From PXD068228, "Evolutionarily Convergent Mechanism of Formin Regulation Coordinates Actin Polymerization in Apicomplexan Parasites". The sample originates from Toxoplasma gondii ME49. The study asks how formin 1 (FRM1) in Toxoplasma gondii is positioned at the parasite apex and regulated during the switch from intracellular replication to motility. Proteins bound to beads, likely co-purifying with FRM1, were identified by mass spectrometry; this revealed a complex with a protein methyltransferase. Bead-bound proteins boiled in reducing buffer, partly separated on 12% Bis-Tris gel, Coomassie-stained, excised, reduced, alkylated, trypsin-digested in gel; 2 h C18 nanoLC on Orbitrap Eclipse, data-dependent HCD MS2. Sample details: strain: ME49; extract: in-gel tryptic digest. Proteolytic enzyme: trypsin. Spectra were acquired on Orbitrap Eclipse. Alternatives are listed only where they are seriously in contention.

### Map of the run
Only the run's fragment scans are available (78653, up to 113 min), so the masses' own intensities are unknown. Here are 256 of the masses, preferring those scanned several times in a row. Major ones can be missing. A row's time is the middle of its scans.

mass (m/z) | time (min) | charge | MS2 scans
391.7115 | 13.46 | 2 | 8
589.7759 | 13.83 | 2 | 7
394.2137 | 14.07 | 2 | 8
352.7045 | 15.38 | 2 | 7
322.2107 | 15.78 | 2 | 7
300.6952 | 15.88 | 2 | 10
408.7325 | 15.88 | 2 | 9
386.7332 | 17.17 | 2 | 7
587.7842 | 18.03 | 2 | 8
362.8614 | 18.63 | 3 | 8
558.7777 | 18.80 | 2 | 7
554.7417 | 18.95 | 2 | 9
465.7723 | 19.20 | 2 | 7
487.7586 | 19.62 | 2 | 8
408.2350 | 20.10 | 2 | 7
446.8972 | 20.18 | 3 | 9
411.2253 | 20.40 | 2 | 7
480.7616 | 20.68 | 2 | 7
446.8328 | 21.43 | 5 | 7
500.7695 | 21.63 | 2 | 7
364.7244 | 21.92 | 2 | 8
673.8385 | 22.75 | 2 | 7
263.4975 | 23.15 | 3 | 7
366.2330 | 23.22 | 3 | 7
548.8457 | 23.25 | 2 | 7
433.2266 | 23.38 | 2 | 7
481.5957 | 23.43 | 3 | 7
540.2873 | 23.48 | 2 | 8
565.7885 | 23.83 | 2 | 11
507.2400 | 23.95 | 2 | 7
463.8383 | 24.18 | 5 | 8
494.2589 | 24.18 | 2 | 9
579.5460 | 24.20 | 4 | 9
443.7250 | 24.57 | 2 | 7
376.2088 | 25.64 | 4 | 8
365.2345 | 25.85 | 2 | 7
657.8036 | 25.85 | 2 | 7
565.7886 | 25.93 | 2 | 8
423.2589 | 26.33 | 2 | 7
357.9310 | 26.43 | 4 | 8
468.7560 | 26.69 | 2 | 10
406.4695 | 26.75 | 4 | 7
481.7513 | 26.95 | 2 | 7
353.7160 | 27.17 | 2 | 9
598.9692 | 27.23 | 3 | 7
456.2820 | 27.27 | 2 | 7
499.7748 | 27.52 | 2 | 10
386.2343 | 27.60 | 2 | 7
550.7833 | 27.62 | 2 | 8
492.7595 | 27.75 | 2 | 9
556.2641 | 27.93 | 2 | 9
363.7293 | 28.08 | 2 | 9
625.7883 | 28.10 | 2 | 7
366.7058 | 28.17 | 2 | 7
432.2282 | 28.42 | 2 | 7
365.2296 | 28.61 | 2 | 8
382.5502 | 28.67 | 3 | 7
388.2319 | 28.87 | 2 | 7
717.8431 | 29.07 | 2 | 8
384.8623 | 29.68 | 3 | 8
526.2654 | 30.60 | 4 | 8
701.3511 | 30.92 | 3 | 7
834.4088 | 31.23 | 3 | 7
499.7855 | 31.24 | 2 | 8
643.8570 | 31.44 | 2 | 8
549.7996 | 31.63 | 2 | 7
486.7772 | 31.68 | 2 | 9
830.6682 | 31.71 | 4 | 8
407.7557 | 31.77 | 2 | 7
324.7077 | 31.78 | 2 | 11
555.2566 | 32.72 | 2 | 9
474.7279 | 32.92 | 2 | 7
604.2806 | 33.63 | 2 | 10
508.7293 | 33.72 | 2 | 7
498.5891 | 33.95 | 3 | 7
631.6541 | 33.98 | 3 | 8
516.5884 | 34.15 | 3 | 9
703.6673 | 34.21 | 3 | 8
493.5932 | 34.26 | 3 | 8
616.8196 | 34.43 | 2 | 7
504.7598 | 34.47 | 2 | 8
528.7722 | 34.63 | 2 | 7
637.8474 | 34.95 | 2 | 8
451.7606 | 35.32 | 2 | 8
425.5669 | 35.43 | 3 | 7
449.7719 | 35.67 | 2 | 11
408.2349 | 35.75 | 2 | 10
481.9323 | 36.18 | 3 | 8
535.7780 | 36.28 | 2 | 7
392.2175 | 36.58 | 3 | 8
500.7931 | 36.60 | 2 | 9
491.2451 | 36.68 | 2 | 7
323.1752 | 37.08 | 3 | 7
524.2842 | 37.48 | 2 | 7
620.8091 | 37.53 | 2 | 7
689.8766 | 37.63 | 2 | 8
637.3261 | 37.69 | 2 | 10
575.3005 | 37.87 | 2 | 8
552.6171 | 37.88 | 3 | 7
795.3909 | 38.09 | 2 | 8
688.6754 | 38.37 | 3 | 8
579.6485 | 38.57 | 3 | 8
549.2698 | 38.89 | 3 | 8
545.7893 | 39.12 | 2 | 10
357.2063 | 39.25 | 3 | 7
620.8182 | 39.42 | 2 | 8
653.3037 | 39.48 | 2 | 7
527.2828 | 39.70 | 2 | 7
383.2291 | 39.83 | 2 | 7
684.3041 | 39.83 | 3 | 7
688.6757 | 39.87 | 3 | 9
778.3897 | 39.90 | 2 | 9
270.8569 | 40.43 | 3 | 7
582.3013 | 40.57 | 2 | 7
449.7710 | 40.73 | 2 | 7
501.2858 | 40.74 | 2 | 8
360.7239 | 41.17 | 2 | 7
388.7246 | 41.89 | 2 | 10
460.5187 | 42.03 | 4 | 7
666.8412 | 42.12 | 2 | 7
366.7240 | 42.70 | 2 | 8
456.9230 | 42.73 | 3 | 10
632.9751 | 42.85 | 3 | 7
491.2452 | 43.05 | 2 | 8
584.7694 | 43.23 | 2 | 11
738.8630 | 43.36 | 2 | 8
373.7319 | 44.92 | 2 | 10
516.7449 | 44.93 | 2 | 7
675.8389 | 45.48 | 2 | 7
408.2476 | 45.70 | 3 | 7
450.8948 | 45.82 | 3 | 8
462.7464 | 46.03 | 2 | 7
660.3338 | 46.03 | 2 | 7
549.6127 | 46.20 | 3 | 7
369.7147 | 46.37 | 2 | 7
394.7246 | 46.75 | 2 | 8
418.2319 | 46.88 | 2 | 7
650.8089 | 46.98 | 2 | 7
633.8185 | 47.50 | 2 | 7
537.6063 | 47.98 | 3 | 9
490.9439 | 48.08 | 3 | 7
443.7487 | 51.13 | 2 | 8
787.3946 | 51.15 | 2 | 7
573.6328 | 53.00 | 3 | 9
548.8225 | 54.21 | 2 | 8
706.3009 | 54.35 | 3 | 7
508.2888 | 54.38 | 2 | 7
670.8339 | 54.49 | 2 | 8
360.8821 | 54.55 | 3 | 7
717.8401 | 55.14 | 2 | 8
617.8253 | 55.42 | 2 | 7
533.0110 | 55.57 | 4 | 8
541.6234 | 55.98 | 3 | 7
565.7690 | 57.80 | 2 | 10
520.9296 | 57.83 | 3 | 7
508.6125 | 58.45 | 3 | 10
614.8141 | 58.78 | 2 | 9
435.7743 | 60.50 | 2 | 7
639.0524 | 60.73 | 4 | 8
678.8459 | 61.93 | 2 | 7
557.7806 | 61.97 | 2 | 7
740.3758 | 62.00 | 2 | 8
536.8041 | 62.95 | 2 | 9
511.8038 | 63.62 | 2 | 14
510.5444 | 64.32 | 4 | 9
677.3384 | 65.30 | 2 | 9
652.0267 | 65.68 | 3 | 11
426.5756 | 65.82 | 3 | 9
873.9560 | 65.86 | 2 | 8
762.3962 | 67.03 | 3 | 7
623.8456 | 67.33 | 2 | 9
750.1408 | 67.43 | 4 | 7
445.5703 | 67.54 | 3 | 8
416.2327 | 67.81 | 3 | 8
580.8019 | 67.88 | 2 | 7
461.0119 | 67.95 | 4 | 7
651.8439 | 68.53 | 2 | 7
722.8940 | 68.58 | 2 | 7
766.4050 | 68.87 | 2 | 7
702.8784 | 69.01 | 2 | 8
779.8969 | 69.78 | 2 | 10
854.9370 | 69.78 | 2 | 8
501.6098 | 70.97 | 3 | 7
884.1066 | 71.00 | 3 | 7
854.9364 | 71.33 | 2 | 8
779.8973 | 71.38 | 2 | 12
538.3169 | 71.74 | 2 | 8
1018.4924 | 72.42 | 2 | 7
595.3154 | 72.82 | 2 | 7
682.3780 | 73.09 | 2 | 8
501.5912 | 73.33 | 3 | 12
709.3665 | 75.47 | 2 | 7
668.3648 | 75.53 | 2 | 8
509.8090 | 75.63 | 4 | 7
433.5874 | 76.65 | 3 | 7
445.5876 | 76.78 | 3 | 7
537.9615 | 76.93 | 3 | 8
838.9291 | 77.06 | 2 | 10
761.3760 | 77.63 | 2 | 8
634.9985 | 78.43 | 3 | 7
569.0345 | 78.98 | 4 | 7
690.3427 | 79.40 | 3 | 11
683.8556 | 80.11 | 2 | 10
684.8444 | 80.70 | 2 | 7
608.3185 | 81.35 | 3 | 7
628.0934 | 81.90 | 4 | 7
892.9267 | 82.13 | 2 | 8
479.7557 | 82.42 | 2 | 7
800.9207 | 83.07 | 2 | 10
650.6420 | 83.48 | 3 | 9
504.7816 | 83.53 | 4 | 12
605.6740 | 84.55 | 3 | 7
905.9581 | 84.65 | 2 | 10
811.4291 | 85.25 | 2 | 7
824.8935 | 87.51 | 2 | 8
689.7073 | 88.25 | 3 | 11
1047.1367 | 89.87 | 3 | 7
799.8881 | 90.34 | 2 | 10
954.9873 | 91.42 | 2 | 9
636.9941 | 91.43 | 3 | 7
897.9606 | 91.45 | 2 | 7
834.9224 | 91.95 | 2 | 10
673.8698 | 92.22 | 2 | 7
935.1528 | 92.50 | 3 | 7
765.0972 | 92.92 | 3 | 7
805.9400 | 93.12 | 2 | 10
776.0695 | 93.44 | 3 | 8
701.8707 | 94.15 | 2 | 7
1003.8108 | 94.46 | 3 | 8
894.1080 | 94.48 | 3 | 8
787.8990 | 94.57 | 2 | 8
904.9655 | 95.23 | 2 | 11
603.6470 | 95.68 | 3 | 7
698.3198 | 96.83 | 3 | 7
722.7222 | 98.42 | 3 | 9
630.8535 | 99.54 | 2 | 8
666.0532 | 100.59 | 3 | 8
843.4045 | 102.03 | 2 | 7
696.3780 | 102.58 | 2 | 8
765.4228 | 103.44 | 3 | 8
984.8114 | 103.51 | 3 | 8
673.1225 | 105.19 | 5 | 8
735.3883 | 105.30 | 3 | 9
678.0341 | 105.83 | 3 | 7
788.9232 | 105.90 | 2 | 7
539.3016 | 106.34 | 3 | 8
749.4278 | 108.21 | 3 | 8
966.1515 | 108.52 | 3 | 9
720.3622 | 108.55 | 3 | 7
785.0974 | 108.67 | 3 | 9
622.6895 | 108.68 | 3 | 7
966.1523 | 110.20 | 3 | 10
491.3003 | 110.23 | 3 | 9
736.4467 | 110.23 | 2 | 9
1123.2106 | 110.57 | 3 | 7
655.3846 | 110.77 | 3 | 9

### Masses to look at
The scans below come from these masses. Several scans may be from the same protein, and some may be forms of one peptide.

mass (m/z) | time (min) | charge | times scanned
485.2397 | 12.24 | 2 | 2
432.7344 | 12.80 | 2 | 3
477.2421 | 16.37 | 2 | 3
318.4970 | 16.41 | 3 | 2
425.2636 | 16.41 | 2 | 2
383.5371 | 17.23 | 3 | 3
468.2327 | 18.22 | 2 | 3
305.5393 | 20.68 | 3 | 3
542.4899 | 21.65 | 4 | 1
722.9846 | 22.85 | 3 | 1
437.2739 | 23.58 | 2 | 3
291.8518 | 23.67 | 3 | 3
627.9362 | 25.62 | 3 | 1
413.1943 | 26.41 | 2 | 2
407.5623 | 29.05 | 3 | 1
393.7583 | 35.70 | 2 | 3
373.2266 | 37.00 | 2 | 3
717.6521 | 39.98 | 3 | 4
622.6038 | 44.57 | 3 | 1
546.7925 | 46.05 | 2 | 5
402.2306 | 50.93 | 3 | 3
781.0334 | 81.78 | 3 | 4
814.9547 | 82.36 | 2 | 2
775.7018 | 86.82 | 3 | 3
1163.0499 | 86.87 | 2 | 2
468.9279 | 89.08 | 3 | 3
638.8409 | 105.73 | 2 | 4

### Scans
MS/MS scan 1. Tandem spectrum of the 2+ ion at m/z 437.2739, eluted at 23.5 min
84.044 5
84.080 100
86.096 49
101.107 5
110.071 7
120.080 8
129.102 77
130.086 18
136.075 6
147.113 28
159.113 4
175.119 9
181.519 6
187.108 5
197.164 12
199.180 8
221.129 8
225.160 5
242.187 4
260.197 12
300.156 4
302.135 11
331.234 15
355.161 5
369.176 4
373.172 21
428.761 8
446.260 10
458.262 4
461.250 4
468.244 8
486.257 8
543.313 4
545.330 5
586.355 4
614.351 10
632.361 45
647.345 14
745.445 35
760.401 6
Peak assignments: 84.080 imm K-NH3, 129.102 y1-H2O, 86.096 imm L/I, 632.361 y6, 745.445 y7, 147.113 y1, 373.172 int(SVDA), 130.086 y1-NH3, 331.234 y3, 260.197 y2, 302.135 int(SVD), 446.260 y4, 614.351 b6, 428.761 precursor-NH3²⁺, 187.108 int(SV), 101.107 a1, 545.330 y5, 225.160 b2-NH3, 300.156 int(DAL), 242.187 b2, 159.113 int(SV-CO), 543.313 b5, 586.355 a6
Proposed sequence: KLSVDALK [high]

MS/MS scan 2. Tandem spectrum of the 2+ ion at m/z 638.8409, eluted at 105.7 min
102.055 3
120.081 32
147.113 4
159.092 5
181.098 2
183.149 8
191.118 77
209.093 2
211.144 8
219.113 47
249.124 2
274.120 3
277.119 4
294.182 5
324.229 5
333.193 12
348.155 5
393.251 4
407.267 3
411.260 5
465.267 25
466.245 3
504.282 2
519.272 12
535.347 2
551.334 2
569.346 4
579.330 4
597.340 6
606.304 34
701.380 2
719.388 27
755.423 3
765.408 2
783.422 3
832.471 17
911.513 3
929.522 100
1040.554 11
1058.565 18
Peak assignments: 929.522 y7, 191.118 a2, 219.113 b2, 606.304 y4, 120.081 imm F, 719.388 y5, 465.267 y7²⁺, 1058.565 y8, 832.471 y6, 519.272 y3, 333.193 y2, 1040.554 y8-H2O, 211.144 int(PL), 183.149 int(PL-CO), 597.340 int(PLLSW), 324.229 int(PLL), 411.260 int(PLLS), 348.155 b3, 159.092 imm W, 277.119 int(FE), 147.113 y1, 783.422 int(PLLSWW), 274.120 int(SW), 102.055 imm E, 911.513 y7-H2O, 249.124 int(FE-CO), 701.380 y5-H2O
Proposed sequence: AFEPLLSWWK [high]

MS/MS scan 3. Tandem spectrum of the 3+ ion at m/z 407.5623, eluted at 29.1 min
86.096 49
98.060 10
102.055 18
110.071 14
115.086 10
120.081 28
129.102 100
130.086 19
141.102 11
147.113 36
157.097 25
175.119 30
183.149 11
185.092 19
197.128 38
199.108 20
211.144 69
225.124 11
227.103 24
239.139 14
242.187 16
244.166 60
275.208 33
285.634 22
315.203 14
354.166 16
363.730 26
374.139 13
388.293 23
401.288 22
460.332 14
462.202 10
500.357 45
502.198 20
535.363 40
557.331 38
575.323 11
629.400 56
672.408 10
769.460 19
Peak assignments: 129.102 y1-H2O, 86.096 imm L/I, 535.363 y4, 147.113 y1, 275.208 y2, 120.081 imm F, 388.293 y3, 502.198 int(PEM[Oxidation]Q), 130.086 y1-NH3, 102.055 imm E, 374.139 int(PEM[Oxidation]), 575.323 y9²⁺, 141.102 a2
Proposed sequence: APEM[Oxidation]QIFLKK [high]

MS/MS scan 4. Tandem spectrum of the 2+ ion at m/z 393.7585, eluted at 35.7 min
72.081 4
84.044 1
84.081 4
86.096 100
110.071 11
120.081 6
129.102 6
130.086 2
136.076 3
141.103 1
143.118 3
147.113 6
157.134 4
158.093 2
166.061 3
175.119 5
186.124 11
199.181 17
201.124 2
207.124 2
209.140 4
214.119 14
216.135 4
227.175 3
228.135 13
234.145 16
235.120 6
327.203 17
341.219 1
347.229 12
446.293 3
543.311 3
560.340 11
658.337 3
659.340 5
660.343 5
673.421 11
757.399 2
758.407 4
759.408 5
Peak assignments: 86.096 imm L/I, 199.181 a2, 327.203 int(LNV), 234.145 y2, 214.119 int(NV), 228.135 int(LN), 347.229 y3, 186.124 int(NV-CO), 560.340 y5, 673.421 y6, 129.102 y1-H2O, 147.113 y1, 84.081 imm K-NH3, 72.081 imm V, 216.135 y2-H2O, 446.293 y4, 227.175 b2, 543.311 y5-NH3, 130.086 y1-NH3, 201.124 int(IS), 341.219 b3
Proposed sequence: ILNVISK [high]

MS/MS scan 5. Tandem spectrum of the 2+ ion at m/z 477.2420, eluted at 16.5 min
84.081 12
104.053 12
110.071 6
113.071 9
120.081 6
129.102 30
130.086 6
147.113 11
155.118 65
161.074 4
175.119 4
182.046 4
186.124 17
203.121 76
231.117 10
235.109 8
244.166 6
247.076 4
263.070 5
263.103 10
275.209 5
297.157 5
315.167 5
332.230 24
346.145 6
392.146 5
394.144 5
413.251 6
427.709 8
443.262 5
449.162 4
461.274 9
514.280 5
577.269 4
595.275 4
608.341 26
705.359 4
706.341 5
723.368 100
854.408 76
Peak assignments: 723.368 y6, 203.121 a2, 854.408 y7, 129.102 y1-H2O, 608.341 y5, 332.230 y3, 186.124 int(GK), 104.053 imm M, 84.081 imm K-NH3, 147.113 y1, 263.103 int(DF), 231.117 b2, 461.274 y4, 427.709 y7²⁺, 235.109 int(DF-CO), 346.145 b3, 130.086 y1-NH3, 120.081 imm F, 275.209 y2, 297.157 int(EGK-H2O), 392.146 int(DFE), 394.144 int(MDF), 315.167 int(EGK), 443.262 y4-H2O, 706.341 y6-NH3, 247.076 int(MD), 705.359 y6-H2O
Proposed sequence: VMDFEGKK [high]

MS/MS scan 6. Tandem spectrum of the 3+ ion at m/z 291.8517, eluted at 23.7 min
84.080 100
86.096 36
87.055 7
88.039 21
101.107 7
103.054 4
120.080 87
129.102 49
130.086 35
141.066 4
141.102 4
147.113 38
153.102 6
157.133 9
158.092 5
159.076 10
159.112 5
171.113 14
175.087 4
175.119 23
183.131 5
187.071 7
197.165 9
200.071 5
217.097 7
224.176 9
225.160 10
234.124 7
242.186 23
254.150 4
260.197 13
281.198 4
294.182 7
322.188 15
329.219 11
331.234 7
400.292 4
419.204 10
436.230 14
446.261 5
Same neutral mass as scan 1, in a different charge state and at about the same time. The peaks in common include that scan's b2, y1, y2, y3 and y4.
Peak assignments: 84.080 imm K-NH3, 129.102 y1-H2O, 147.113 y1, 86.096 imm L/I, 130.086 y1-NH3, 242.186 b2, 88.039 imm D, 260.197 y2, 329.219 b3, 225.160 b2-NH3, 224.176 b2-H2O, 101.107 a1, 331.234 y3, 446.261 y4
Proposed sequence: KLSVDALK [high]

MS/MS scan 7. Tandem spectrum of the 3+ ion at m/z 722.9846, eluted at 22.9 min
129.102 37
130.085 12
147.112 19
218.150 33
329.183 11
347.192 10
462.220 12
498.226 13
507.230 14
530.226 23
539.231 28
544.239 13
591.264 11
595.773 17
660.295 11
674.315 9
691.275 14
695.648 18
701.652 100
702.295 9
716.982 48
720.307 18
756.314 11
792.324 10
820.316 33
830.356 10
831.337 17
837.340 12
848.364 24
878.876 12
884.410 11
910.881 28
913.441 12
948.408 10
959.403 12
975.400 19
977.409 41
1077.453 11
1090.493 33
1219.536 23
Peak assignments: 701.652 precursor-CH4SO³⁺, 716.982 precursor-H2O³⁺, 977.409 y8, 129.102 y1-H2O, 218.150 y2, 1090.493 y9, 820.316 b6, 910.881 b14²⁺, 539.231 b8²⁺, 848.364 y7, 530.226 b8-H2O²⁺, 1219.536 y10, 975.400 b15²⁺, 147.112 y1, 720.307 y6, 595.773 b9²⁺, 831.337 y7-NH3, 691.275 b5, 544.239 b4, 462.220 y4, 959.403 y8-H2O, 130.085 y1-NH3, 1077.453 b8, 591.264 y5, 756.314 b6-CH4SO, 884.410 b7-CH4SO, 329.183 y3-H2O, 660.295 b10²⁺, 830.356 y7-H2O, 792.324 a6, 948.408 b7, 347.192 y3, 674.315 y11²⁺, 702.295 y6-H2O
Proposed sequence: EREEM[Oxidation]EKELEQEEDEAK [high]

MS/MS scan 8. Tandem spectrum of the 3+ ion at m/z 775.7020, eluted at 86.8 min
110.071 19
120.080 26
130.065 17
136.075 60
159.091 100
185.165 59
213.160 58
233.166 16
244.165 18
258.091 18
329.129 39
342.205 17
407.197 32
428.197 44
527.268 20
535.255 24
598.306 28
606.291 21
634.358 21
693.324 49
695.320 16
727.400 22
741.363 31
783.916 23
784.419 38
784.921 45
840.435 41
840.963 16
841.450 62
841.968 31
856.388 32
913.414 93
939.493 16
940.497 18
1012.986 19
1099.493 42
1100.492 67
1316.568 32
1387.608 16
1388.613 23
Peak assignments: 159.091 imm W, 913.414 y8, 136.075 imm Y, 185.165 a2, 213.160 b2, 693.324 y6, 428.197 int(PC[Carbamidomethyl]AV), 1099.493 y9, 840.435 b8, 329.129 int(APC[Carbamidomethyl]), 856.388 y7, 407.197 y3, 741.363 b7, 598.306 int(PC[Carbamidomethyl]AVVA), 535.255 y4, 606.291 y5, 527.268 int(PC[Carbamidomethyl]AVV), 258.091 int(PC[Carbamidomethyl]), 940.497 b9 isotope, 342.205 b3, 939.493 b9
Proposed sequence: LVEAPC[Carbamidomethyl]AVVASEWGYSAQMEK [high]

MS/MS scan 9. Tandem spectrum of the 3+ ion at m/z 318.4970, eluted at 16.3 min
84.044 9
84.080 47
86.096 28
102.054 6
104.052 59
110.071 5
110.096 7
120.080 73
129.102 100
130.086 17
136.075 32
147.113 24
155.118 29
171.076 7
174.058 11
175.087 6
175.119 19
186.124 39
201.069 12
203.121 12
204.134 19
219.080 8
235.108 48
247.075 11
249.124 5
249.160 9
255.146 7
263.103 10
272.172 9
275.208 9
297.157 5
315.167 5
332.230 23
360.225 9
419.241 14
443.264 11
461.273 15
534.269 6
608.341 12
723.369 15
The same neutral mass as scan 5, in a different charge state and at about the same time. The peaks in common include scan 5's y1, y2, y3, y4, y5 and y6.
Peak assignments: 129.102 y1-H2O, 120.080 imm F, 104.052 imm M, 84.080 imm K-NH3, 147.113 y1, 332.230 y3, 130.086 y1-NH3, 723.369 y6, 461.273 y4, 203.121 a2, 608.341 y5, 443.264 y4-H2O, 275.208 y2, 84.044 imm E-H2O, 102.054 imm E, 315.167 int(EGK), 297.157 int(EGK-H2O)
Proposed sequence: VMDFEGKK [high]

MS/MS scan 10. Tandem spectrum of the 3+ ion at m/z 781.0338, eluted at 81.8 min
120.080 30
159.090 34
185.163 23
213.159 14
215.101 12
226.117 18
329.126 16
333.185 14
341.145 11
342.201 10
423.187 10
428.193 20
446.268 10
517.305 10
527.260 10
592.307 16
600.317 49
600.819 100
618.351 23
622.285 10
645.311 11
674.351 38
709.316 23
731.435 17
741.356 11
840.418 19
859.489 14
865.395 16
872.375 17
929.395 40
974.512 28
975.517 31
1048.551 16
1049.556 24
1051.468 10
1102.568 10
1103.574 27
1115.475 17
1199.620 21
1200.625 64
Against scan 8, this peptide measures about 16.00 Da heavier. The peaks in common include scan 8's b2, b3, b7 and b8. Moved by the same mass: scan 8's y3 to 423.187, y5 to 622.285, y6 to 709.316, y7 to 872.375, y8 to 929.395.
Peak assignments: 929.395 y8, 159.090 imm W, 185.163 a2, 709.316 y6, 428.193 int(PC[Carbamidomethyl]AV), 840.418 b8, 872.375 y7, 1115.475 y9, 865.395 y8-CH4SO, 329.126 int(APC[Carbamidomethyl]), 213.159 b2, 741.356 b7, 622.285 y5, 423.187 y3, 527.260 int(PC[Carbamidomethyl]AVV), 342.201 b3
Proposed sequence: LVEAPC[Carbamidomethyl]AVVASEWGYSAQM[Oxidation]EK [high]

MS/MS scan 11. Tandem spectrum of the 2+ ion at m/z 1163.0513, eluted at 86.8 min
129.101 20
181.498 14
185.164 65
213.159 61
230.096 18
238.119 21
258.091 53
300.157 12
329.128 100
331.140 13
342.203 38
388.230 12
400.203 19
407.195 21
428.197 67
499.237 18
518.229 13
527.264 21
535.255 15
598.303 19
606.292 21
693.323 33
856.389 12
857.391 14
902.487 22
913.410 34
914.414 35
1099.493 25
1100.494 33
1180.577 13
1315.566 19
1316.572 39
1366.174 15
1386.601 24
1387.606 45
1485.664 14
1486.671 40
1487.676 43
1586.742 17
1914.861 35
Same neutral mass as scan 8, at another charge and at about the same time. The peaks in common include that scan's b3, y3, y4, y5, y6, y7, y8 and y9.
Peak assignments: 329.128 int(APC[Carbamidomethyl]), 428.197 int(PC[Carbamidomethyl]AV), 185.164 a2, 213.159 b2, 342.203 b3, 914.414 y8 isotope, 913.410 y8, 1100.494 y9 isotope, 693.323 y6, 1099.493 y9, 1386.601 y12, 407.195 y3, 527.264 int(PC[Carbamidomethyl]AVV), 606.292 y5, 129.101 y1-H2O, 598.303 int(PC[Carbamidomethyl]AVVA), 1315.566 y11, 535.255 y4, 1485.664 y13, 518.229 y4-NH3, 856.389 y7, 300.157 int(VEA)
Proposed sequence: LVEAPC[Carbamidomethyl]AVVASEWGYSAQMEK [high]

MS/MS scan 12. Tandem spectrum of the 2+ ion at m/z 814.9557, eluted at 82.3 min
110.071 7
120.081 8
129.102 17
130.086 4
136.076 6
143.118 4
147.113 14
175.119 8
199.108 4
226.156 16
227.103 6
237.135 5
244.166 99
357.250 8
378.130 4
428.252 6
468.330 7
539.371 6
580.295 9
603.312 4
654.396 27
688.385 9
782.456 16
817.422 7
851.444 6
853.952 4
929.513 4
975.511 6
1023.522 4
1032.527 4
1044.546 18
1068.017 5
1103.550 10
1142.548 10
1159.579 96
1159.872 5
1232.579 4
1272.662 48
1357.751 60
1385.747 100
Peak assignments: 1385.747 b12, 244.166 y2, 1159.579 b10, 1357.751 a12, 1272.662 b11, 654.396 b6, 1044.546 b9, 129.102 y1-H2O, 782.456 b7, 226.156 y2-H2O, 147.113 y1, 1142.548 b10-NH3, 580.295 b10²⁺, 357.250 y3, 120.081 imm F, 468.330 b4, 975.511 y8, 539.371 b5, 130.086 y1-NH3, 929.513 b8, 378.130 int(FDD)
Proposed sequence: RVLVADQFDDLLPK [high]

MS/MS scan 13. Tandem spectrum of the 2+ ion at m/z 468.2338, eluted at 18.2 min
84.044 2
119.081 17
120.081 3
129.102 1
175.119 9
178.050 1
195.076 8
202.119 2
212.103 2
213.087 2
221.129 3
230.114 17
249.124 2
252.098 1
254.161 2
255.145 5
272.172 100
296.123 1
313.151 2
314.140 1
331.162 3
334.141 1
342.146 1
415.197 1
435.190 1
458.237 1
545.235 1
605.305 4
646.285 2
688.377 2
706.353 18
Peak assignments: 272.172 y2, 706.353 y6, 230.114 b2, 175.119 y1, 255.145 y2-NH3, 605.305 y5, 120.081 imm F, 331.162 b3, 221.129 int(TF-CO), 313.151 b3-H2O, 212.103 b2-H2O, 84.044 imm Q-NH3, 254.161 y2-H2O, 213.087 b2-NH3, 249.124 int(TF), 646.285 b6-H2O, 202.119 a2, 458.237 y4, 435.190 int(TFAD), 334.141 int(FAD)
Proposed sequence: TQTFADPR [high]

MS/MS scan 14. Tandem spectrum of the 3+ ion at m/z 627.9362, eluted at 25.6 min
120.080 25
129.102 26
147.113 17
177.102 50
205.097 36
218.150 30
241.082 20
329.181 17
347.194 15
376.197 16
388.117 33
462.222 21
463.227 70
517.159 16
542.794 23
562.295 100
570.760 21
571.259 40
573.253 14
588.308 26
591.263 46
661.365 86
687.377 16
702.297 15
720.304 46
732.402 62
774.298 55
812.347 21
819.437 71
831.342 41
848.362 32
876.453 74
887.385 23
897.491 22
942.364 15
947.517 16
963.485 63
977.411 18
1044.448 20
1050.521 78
Compared with scan 7, this peptide measures about 285.15 Da lighter. Recurring here: scan 7's y1, y2, y3, y4, y5, y6, y7 and y8.
Peak assignments: 774.298 b6-H2O, 720.304 y6, 591.263 y5, 831.342 y7-NH3, 388.117 b3-H2O, 848.362 y7, 218.150 y2, 129.102 y1-H2O, 887.385 b7-H2O, 812.347 y13²⁺, 462.222 y4, 241.082 b2-H2O, 977.411 y8, 329.181 y3-H2O, 147.113 y1, 517.159 b4-H2O, 702.297 y6-H2O, 347.194 y3, 573.253 y5-H2O
Proposed sequence: EEM[Oxidation]EKELEQEEDEAK [high]

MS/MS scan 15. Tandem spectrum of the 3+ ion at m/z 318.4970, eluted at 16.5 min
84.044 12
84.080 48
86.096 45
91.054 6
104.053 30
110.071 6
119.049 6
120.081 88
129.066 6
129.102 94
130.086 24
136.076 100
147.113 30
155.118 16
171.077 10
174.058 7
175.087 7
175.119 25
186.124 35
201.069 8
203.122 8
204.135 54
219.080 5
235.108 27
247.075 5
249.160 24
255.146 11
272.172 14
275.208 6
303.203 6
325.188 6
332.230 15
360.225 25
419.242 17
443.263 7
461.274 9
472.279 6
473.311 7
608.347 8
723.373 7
Same precursor as scan 9 and at about the same time. Shared peaks include that scan's y1, y2, y3, y4, y5 and y6.
Peak assignments: 129.102 y1-H2O, 120.081 imm F, 84.080 imm K-NH3, 104.053 imm M, 147.113 y1, 130.086 y1-NH3, 332.230 y3, 84.044 imm E-H2O, 461.274 y4, 608.347 y5, 203.122 a2, 723.373 y6, 443.263 y4-H2O, 275.208 y2
Proposed sequence: VMDFEGKK [high]

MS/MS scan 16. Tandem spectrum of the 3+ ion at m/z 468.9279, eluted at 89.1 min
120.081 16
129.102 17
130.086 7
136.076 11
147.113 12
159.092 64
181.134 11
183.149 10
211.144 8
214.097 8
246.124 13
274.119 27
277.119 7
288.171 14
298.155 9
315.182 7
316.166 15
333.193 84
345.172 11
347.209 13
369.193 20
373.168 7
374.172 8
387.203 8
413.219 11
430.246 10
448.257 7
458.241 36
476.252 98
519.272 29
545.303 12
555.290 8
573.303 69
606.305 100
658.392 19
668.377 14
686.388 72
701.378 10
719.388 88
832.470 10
Against scan 2, this peptide measures about 128.09 Da heavier. Shared peaks include scan 2's y1, y2, y3, y4, y5 and y6. Moved by the same mass: that scan's b2 to 347.209 (b3 here), b3 to 476.252 (b4 here).
Peak assignments: 606.305 y4, 476.252 b4, 719.388 y5, 333.193 y2, 686.388 b6, 573.303 b5, 159.092 imm W, 458.241 b4-H2O, 519.272 y3, 274.119 int(SW), 369.193 int(LSW-H2O), 658.392 a6, 129.102 y1-H2O, 120.081 imm F, 316.166 y2-NH3, 668.377 b6-H2O, 246.124 int(SW-CO), 347.209 b3, 147.113 y1, 345.172 int(WW-CO), 701.378 y5-H2O, 183.149 int(PL-CO), 832.470 y6, 211.144 int(PL), 555.290 b5-H2O, 387.203 int(LSW), 374.172 int(FEP), 315.182 y2-H2O, 448.257 a4, 277.119 int(FE), 130.086 y1-NH3, 373.168 int(WW)
Proposed sequence: KAFEPLLSWWK [high]

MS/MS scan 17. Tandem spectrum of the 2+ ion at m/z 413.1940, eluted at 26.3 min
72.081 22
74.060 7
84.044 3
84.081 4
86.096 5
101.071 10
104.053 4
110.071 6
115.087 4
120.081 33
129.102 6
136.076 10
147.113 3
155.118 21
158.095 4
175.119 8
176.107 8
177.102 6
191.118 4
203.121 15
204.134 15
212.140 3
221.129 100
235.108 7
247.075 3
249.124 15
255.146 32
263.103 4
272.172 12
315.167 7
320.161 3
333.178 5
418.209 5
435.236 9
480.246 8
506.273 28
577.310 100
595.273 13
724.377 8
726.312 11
Compared with scan 9, this peptide measures about 128.10 Da lighter. The peaks in common include that scan's y1. Shifted by that mass: that scan's y3 to 204.134 (y2 here), y4 to 333.178 (y3 here), y5 to 480.246 (y4 here), y6 to 595.273 (y5 here).
Peak assignments: 120.081 imm F, 72.081 imm V, 204.134 y2, 203.121 a2, 595.273 y5, 726.312 y6, 480.246 y4, 315.167 y3-H2O, 129.102 y1-H2O, 333.178 y3, 84.081 imm K-NH3, 104.053 imm M, 147.113 y1, 84.044 imm E-H2O
Proposed sequence: VMDFEGK [high]
Looks chimeric with: TFAAYPR/2 at m/z 413.22, with 175.119 y1, 249.124 b2, 272.172 y2, 320.161 b3, 435.236 y3, 506.273 y4, 577.310 y5, 724.377 y6

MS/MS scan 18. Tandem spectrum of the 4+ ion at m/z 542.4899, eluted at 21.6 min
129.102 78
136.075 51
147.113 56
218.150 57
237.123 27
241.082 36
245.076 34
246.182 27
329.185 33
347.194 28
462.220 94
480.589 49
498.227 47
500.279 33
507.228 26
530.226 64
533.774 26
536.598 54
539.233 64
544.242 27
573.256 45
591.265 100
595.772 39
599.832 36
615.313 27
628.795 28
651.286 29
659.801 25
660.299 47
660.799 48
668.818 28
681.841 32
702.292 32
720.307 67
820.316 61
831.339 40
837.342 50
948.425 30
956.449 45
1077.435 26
Same neutral mass as scan 7, at another charge. Shared peaks include that scan's b9²⁺, b10²⁺, y1, y2, y3, y4, y5 and y6.
Peak assignments: 591.265 y5, 462.220 y4, 129.102 y1-H2O, 720.307 y6, 530.226 b8-H2O²⁺, 539.233 b8²⁺, 820.316 b6, 218.150 y2, 147.113 y1, 660.799 b10²⁺ isotope, 660.299 b10²⁺, 573.256 y5-H2O, 831.339 y7-NH3, 595.772 b9²⁺, 245.076 int(ED), 329.185 y3-H2O, 702.292 y6-H2O, 948.425 b7, 651.286 b10-H2O²⁺, 347.194 y3, 544.242 b4, 1077.435 b8
Proposed sequence: EREEM[Oxidation]EKELEQEEDEAK [high]

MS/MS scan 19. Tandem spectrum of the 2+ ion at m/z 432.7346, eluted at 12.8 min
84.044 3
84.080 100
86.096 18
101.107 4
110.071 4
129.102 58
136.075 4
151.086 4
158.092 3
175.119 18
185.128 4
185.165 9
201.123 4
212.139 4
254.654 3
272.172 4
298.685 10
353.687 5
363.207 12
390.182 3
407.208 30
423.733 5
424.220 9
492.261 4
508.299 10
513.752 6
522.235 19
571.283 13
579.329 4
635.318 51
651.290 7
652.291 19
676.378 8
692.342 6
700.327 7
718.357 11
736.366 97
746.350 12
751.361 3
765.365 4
Peak assignments: 84.080 imm K-NH3, 736.366 y6, 635.318 y5, 407.208 y3, 522.235 y4, 175.119 y1, 86.096 imm L/I, 718.357 y6-H2O, 424.220 precursor-NH3²⁺, 423.733 precursor-H2O²⁺, 212.139 b2-H2O, 101.107 a1, 158.092 y1-NH3, 390.182 y3-NH3
Proposed sequence: KTLDTMR [high]

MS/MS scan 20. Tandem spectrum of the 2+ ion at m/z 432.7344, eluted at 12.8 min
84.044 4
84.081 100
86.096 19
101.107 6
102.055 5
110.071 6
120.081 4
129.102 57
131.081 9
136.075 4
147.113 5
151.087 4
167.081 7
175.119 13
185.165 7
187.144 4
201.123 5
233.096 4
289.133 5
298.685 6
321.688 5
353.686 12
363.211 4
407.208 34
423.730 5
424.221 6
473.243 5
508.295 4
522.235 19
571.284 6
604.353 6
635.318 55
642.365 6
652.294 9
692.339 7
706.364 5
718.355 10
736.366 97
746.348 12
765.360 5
The same precursor as scan 19 and at about the same time. Shared peaks include that scan's y1, y3, y4, y5 and y6.
Peak assignments: 84.081 imm K-NH3, 736.366 y6, 635.318 y5, 407.208 y3, 86.096 imm L/I, 522.235 y4, 175.119 y1, 718.355 y6-H2O, 101.107 a1, 424.221 precursor-NH3²⁺, 423.730 precursor-H2O²⁺, 289.133 y2-NH3, 233.096 int(TM)
Proposed sequence: KTLDTMR [high]

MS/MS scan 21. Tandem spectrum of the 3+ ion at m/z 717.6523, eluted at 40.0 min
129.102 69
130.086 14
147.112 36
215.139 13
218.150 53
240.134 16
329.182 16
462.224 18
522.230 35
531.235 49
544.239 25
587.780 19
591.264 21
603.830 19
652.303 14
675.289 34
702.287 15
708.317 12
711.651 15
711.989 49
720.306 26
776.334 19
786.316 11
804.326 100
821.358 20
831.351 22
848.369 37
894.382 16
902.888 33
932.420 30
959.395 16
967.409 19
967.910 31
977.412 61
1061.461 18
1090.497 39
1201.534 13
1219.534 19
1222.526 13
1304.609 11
Compared with scan 18, this peptide measures about 16.00 Da lighter. Recurring here: scan 18's b4, y1, y2, y4, y5 and y6. Shifted by that mass, divided by the ion's charge: that scan's b6 to 804.326, b7 to 932.420, b8 to 1061.461, b8²⁺ to 531.235, b9²⁺ to 587.780.
Peak assignments: 804.326 b6, 129.102 y1-H2O, 977.412 y8, 218.150 y2, 711.989 precursor-NH3³⁺, 531.235 b8²⁺, 1090.497 y9, 848.369 y7, 147.112 y1, 522.230 b8-H2O²⁺, 675.289 b5, 902.888 b14²⁺, 967.910 b15²⁺ isotope, 932.420 b7, 720.306 y6, 544.239 b4, 831.351 y7-NH3, 591.264 y5, 587.780 b9²⁺, 776.334 a6, 1219.534 y10, 967.409 b15²⁺, 1061.461 b8, 462.224 y4, 959.395 y8-H2O, 894.382 b14-NH3²⁺, 329.182 y3-H2O, 711.651 precursor-H2O³⁺, 130.086 y1-NH3, 652.303 b10²⁺, 1201.534 y10-H2O, 786.316 b6-H2O
Proposed sequence: EREEMEKELEQEEDEAK [high]

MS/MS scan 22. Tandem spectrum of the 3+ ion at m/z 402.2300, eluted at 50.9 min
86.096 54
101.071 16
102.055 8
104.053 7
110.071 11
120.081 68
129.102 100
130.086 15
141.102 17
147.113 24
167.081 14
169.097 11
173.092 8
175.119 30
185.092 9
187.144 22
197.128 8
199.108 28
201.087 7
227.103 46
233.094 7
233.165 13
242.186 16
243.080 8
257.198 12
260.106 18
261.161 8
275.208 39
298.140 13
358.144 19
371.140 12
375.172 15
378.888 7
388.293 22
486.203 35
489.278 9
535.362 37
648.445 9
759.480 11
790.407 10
Relative to scan 3, this peptide measures about 16.00 Da lighter. Recurring here: scan 3's y1, y2, y3 and y4.
Peak assignments: 129.102 y1-H2O, 120.081 imm F, 86.096 imm L/I, 275.208 y2, 535.362 y4, 486.203 int(PEMQ), 147.113 y1, 388.293 y3, 358.144 int(PEM), 141.102 a2, 101.071 imm Q, 130.086 y1-NH3, 298.140 b3, 257.198 y2-H2O, 759.480 y6-NH3, 169.097 b2, 648.445 y5, 102.055 imm E, 104.053 imm M
Proposed sequence: APEMQIFLKK [high]

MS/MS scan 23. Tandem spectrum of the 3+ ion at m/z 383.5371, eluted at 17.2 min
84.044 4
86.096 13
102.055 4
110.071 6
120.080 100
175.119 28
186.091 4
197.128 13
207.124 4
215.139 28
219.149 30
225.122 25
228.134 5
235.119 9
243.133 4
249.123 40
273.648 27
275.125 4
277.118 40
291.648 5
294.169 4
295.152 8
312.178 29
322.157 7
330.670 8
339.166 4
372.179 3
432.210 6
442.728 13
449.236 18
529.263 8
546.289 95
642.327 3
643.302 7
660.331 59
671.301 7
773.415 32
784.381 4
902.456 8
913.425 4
Peak assignments: 120.080 imm F, 546.289 y4, 660.331 y5, 249.123 int(FE-CO), 277.118 int(FE), 773.415 y6, 219.149 a2, 312.178 y2, 175.119 y1, 215.139 int(EI-CO), 273.648 y4²⁺, 225.122 y3²⁺, 449.236 y3, 86.096 imm L/I, 442.728 y7-H2O²⁺, 235.119 int(PH), 330.670 y5²⁺, 529.263 y4-NH3, 902.456 y7, 295.152 y2-NH3, 322.157 y5-NH3²⁺, 643.302 y5-NH3, 110.071 imm H, 432.210 y3-NH3, 228.134 int(IN), 102.055 imm E, 243.133 int(EI), 207.124 int(PH-CO), 275.125 int(HH), 294.169 y2-H2O, 84.044 imm E-H2O, 372.179 int(PHH)
Proposed sequence: VFEINPHHR [high]

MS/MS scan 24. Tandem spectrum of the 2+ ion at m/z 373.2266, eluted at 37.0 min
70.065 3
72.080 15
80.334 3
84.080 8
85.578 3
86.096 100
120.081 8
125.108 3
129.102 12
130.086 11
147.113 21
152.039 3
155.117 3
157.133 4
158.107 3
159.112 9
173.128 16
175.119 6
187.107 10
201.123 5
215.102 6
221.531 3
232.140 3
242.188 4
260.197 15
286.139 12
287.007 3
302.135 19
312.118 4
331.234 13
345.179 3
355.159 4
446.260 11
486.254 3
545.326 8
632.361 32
Compared with scan 1, the neutral mass is about 128.09 Da lighter. The peaks in common include scan 1's y1, y2, y3, y4, y5 and y6. Moved by the same mass: scan 1's b6 to 486.254 (b5 here).
Peak assignments: 86.096 imm L/I, 632.361 y6, 147.113 y1, 302.135 int(SVD), 173.128 a2, 72.080 imm V, 260.197 y2, 331.234 y3, 286.139 int(VDA), 129.102 y1-H2O, 130.086 y1-NH3, 446.260 y4, 187.107 int(SV), 159.112 int(SV-CO), 545.326 y5, 84.080 imm K-NH3, 215.102 int(VD), 201.123 b2, 242.188 y2-H2O, 486.254 b5
Proposed sequence: LSVDALK [high]

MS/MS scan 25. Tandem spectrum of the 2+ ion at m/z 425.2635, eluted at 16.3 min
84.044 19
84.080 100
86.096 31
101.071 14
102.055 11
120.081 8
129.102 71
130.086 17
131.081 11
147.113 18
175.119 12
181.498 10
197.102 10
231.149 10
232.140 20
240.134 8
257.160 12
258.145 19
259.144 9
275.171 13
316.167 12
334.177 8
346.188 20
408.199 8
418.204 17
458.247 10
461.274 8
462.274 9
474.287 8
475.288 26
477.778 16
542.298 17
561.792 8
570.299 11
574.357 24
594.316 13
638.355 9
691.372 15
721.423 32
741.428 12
Peak assignments: 84.080 imm K-NH3, 129.102 y1-H2O, 721.423 y6, 86.096 imm L/I, 475.288 y4, 574.357 y5, 258.145 y2-NH3, 84.044 imm Q-NH3, 147.113 y1, 130.086 y1-NH3, 101.071 imm Q, 275.171 y2, 316.167 int(FVS-H2O), 257.160 y2-H2O, 259.144 b2-NH3, 462.274 b4, 120.081 imm F, 334.177 int(FVS)
Proposed sequence: KFVSIQK [high]

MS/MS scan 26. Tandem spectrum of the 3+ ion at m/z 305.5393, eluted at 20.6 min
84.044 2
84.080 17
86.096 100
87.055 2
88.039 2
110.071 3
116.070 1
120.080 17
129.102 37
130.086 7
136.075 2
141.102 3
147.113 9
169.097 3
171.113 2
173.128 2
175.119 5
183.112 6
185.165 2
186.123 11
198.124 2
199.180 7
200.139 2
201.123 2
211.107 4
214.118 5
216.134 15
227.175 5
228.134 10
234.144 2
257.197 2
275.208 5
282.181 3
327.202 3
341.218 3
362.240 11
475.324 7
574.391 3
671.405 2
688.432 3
Relative to scan 4, this peptide measures about 128.09 Da heavier. Recurring here: scan 4's b2, b3 and y1. Moved by the same mass: scan 4's y2 to 362.240 (y3 here), y3 to 475.324 (y4 here), y4 to 574.391 (y5 here), y5 to 688.432 (y6 here).
Peak assignments: 86.096 imm L/I, 129.102 y1-H2O, 84.080 imm K-NH3, 216.134 int(SK), 186.123 int(NV-CO), 362.240 y3, 228.134 int(LN), 147.113 y1, 199.180 a2, 475.324 y4, 130.086 y1-NH3, 183.112 int(IS-H2O), 214.118 int(NV), 275.208 y2, 227.175 b2, 341.218 b3, 574.391 y5, 327.202 int(LNV), 688.432 y6, 198.124 int(SK-H2O), 173.128 int(IS-CO), 87.055 imm N, 200.139 int(LN-CO), 201.123 int(IS), 257.197 y2-H2O, 671.405 y6-NH3
Proposed sequence: ILNVISKK [high]

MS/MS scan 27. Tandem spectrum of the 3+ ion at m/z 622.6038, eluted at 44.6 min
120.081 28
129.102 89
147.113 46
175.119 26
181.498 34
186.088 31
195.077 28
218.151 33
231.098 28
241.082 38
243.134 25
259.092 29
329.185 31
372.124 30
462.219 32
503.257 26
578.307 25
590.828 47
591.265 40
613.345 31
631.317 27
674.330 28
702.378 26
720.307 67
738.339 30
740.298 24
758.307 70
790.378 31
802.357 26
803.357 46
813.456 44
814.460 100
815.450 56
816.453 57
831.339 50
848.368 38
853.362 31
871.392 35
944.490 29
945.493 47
Compared with scan 14, this peptide measures about 16.00 Da lighter. Recurring here: that scan's y1, y2, y4, y5, y6 and y7.
Peak assignments: 129.102 y1-H2O, 758.307 b6-H2O, 720.307 y6, 831.339 y7-NH3, 147.113 y1, 591.265 y5, 241.082 b2-H2O, 848.368 y7, 871.392 b7-H2O, 218.151 y2, 462.219 y4, 329.185 y3-H2O, 372.124 b3-H2O, 259.092 b2, 674.330 y11²⁺, 231.098 a2
Proposed sequence: EEMEKELEQEEDEAK [high]

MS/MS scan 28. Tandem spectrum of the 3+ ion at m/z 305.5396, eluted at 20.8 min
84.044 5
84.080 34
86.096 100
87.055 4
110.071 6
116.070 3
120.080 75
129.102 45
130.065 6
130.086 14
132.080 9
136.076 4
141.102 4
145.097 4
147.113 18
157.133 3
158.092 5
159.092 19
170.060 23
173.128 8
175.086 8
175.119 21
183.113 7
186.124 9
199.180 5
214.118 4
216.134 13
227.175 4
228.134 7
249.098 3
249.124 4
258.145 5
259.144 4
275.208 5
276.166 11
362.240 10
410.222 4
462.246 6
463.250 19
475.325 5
The same precursor as scan 26 and at about the same time. The peaks in common include that scan's b2, y1, y2, y3 and y4.
Peak assignments: 86.096 imm L/I, 129.102 y1-H2O, 84.080 imm K-NH3, 147.113 y1, 130.086 y1-NH3, 362.240 y3, 275.208 y2, 199.180 a2, 475.325 y4, 227.175 b2, 87.055 imm N
Proposed sequence: ILNVISKK [high]

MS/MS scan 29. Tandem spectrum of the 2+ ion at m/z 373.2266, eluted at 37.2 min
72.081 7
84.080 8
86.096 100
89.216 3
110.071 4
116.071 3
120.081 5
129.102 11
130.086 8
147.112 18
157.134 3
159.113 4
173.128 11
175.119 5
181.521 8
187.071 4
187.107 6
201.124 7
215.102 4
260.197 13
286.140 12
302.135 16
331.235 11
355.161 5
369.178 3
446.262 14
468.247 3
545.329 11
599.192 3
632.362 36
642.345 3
Same precursor as scan 24 and at about the same time. Shared peaks include that scan's b2, y1, y2, y3, y4, y5 and y6.
Peak assignments: 86.096 imm L/I, 632.362 y6, 147.112 y1, 302.135 int(SVD), 446.262 y4, 260.197 y2, 286.140 int(VDA), 545.329 y5, 331.235 y3, 173.128 a2, 129.102 y1-H2O, 84.080 imm K-NH3, 130.086 y1-NH3, 201.124 b2, 72.081 imm V, 187.107 int(SV), 215.102 int(VD), 159.113 int(SV-CO), 187.071 int(DA), 468.247 b5-H2O
Proposed sequence: LSVDALK [high]

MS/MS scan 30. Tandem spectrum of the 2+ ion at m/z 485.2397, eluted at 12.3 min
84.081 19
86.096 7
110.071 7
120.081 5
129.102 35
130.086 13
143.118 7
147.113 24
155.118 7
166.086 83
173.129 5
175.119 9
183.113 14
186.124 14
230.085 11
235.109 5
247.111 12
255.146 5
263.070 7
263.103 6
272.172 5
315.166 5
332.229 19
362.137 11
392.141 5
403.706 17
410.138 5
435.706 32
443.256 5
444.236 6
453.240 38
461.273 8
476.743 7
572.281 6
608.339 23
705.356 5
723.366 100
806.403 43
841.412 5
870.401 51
Relative to scan 5, this peptide measures about 16.00 Da heavier. Recurring here: scan 5's y1, y3, y4, y5 and y6. Shifted by that mass, divided by the ion's charge: scan 5's b2 to 247.111, b3 to 362.137, y7 to 870.401, y7²⁺ to 435.706.
Peak assignments: 723.366 y6, 870.401 y7, 806.403 y7-CH4SO, 453.240 precursor-CH4SO²⁺, 129.102 y1-H2O, 435.706 y7²⁺, 147.113 y1, 608.339 y5, 84.081 imm K-NH3, 332.229 y3, 403.706 y7-CH4SO²⁺, 183.113 b2-CH4SO, 186.124 int(GK), 130.086 y1-NH3, 247.111 b2, 362.137 b3, 461.273 y4, 263.070 int(M[Oxidation]D), 263.103 int(DF), 235.109 int(DF-CO), 443.256 y4-H2O, 120.081 imm F, 705.356 y6-H2O, 410.138 int(M[Oxidation]DF), 315.166 int(EGK)
Proposed sequence: VM[Oxidation]DFEGKK [high]

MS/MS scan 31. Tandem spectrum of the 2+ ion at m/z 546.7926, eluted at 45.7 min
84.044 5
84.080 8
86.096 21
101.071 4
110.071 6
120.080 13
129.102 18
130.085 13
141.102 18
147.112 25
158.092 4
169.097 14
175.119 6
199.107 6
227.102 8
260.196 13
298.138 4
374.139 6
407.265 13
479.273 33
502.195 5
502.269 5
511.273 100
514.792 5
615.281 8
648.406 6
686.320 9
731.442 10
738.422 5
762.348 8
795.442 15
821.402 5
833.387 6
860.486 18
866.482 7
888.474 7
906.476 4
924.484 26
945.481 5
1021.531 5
Relative to scan 3, the neutral mass is about 128.09 Da lighter. Recurring here: that scan's y1. Moved by the same mass, divided by the ion's charge: scan 3's y3 to 260.196 (y2 here), y4 to 407.265 (y3 here), y9²⁺ to 511.273 (y8²⁺ here).
Peak assignments: 511.273 y8²⁺, 479.273 y8-CH4SO²⁺, 924.484 y7, 147.112 y1, 86.096 imm L/I, 129.102 y1-H2O, 141.102 a2, 860.486 y7-CH4SO, 795.442 y6, 169.097 b2, 260.196 y2, 407.265 y3, 130.085 y1-NH3, 120.080 imm F, 731.442 y6-CH4SO, 686.320 b6, 762.348 int(PEM[Oxidation]QIF), 84.080 imm K-NH3, 227.102 int(PE), 615.281 int(PEM[Oxidation]QI), 648.406 y5, 199.107 int(PE-CO), 833.387 b7, 374.139 int(PEM[Oxidation]), 514.792 precursor-CH4SO²⁺, 502.195 int(PEM[Oxidation]Q), 1021.531 y8, 502.269 y8-H2O²⁺, 84.044 imm E-H2O, 298.138 b3, 906.476 y7-H2O, 101.071 imm Q
Proposed sequence: APEM[Oxidation]QIFLK [high]

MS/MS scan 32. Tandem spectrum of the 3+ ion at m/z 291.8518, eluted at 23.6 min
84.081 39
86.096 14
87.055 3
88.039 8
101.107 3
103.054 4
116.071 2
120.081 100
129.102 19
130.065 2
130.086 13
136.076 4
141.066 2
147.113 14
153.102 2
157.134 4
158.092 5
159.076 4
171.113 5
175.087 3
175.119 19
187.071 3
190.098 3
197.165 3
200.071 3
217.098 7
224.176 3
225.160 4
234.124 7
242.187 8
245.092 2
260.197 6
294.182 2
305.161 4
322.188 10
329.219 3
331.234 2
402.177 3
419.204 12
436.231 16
The same precursor as scan 6 and at about the same time. The peaks in common include scan 6's b2, b3, y1, y2 and y3.
Peak assignments: 84.081 imm K-NH3, 129.102 y1-H2O, 147.113 y1, 86.096 imm L/I, 130.086 y1-NH3, 88.039 imm D, 242.187 b2, 260.197 y2, 225.160 b2-NH3, 329.219 b3, 224.176 b2-H2O, 101.107 a1, 331.234 y3
Proposed sequence: KLSVDALK [high]

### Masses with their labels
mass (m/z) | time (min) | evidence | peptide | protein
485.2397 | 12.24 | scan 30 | VM[Oxidation]DFEGKK | Heat shock protein 90, putative (A0A125YHZ8)
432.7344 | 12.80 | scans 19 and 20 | KTLDTMR | Heat shock protein 90, putative (A0A125YHZ8)
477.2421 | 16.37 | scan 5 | VMDFEGKK | Heat shock protein 90, putative (A0A125YHZ8)
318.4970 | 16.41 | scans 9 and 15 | VMDFEGKK | Heat shock protein 90, putative (A0A125YHZ8)
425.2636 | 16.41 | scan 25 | KFVSIQK | Heat shock protein 90, putative (A0A125YHZ8)
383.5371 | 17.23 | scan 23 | VFEINPHHR | Heat shock protein 90, putative (A0A125YHZ8)
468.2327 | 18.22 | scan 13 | TQTFADPR | Heat shock protein 90, putative (A0A125YHZ8)
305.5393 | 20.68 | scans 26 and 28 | ILNVISKK | Heat shock protein 90, putative (A0A125YHZ8)
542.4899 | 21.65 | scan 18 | EREEM[Oxidation]EKELEQEEDEAK | Heat shock protein 90, putative (A0A125YHZ8)
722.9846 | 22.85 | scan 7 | EREEM[Oxidation]EKELEQEEDEAK | Heat shock protein 90, putative (A0A125YHZ8)
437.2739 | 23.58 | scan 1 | KLSVDALK | Heat shock protein 90, putative (A0A125YHZ8)
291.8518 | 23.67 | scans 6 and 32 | KLSVDALK | Heat shock protein 90, putative (A0A125YHZ8)
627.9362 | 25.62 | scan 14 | EEM[Oxidation]EKELEQEEDEAK | Heat shock protein 90, putative (A0A125YHZ8)
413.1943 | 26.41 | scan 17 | VMDFEGK | Heat shock protein 90, putative (A0A125YHZ8)
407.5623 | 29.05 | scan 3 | APEM[Oxidation]QIFLKK | Heat shock protein 90, putative (A0A125YHZ8)
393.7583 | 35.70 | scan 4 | ILNVISK | Heat shock protein 90, putative (A0A125YHZ8)
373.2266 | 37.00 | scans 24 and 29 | LSVDALK | Heat shock protein 90, putative (A0A125YHZ8)
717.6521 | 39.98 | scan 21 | EREEMEKELEQEEDEAK | Heat shock protein 90, putative (A0A125YHZ8)
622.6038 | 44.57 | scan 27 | EEMEKELEQEEDEAK | Heat shock protein 90, putative (A0A125YHZ8)
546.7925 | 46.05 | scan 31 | APEM[Oxidation]QIFLK | Heat shock protein 90, putative (A0A125YHZ8)
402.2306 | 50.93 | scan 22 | APEMQIFLKK | Heat shock protein 90, putative (A0A125YHZ8)
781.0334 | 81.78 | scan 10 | LVEAPC[Carbamidomethyl]AVVASEWGYSAQM[Oxidation]EK | Heat shock protein 90, putative (A0A125YHZ8)
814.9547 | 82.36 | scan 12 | RVLVADQFDDLLPK | Heat shock protein 90, putative (A0A125YHZ8)
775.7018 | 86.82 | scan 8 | LVEAPC[Carbamidomethyl]AVVASEWGYSAQMEK | Heat shock protein 90, putative (A0A125YHZ8)
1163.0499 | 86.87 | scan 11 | LVEAPC[Carbamidomethyl]AVVASEWGYSAQMEK | Heat shock protein 90, putative (A0A125YHZ8)
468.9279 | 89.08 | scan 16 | KAFEPLLSWWK | Heat shock protein 90, putative (A0A125YHZ8)
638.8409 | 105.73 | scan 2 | AFEPLLSWWK | Heat shock protein 90, putative (A0A125YHZ8)

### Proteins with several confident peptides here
- Scans 1, 2, 3, 4, 5, 6, 7, 8, 9, 10, 11, 12, 13, 14, 15, 16, 17, 18, 19, 20, 21, 22, 23, 24, 25, 26, 27, 28, 29, 30, 31 and 32: 18 peptides of Heat shock protein 90, putative (TGME49_244560, A0A125YHZ8). These scans cover residues 431-444, 472-479, 483-514, 600-609, 628-641, 661-671, 687-707, 711-718 and 728-736 of its 847 residues.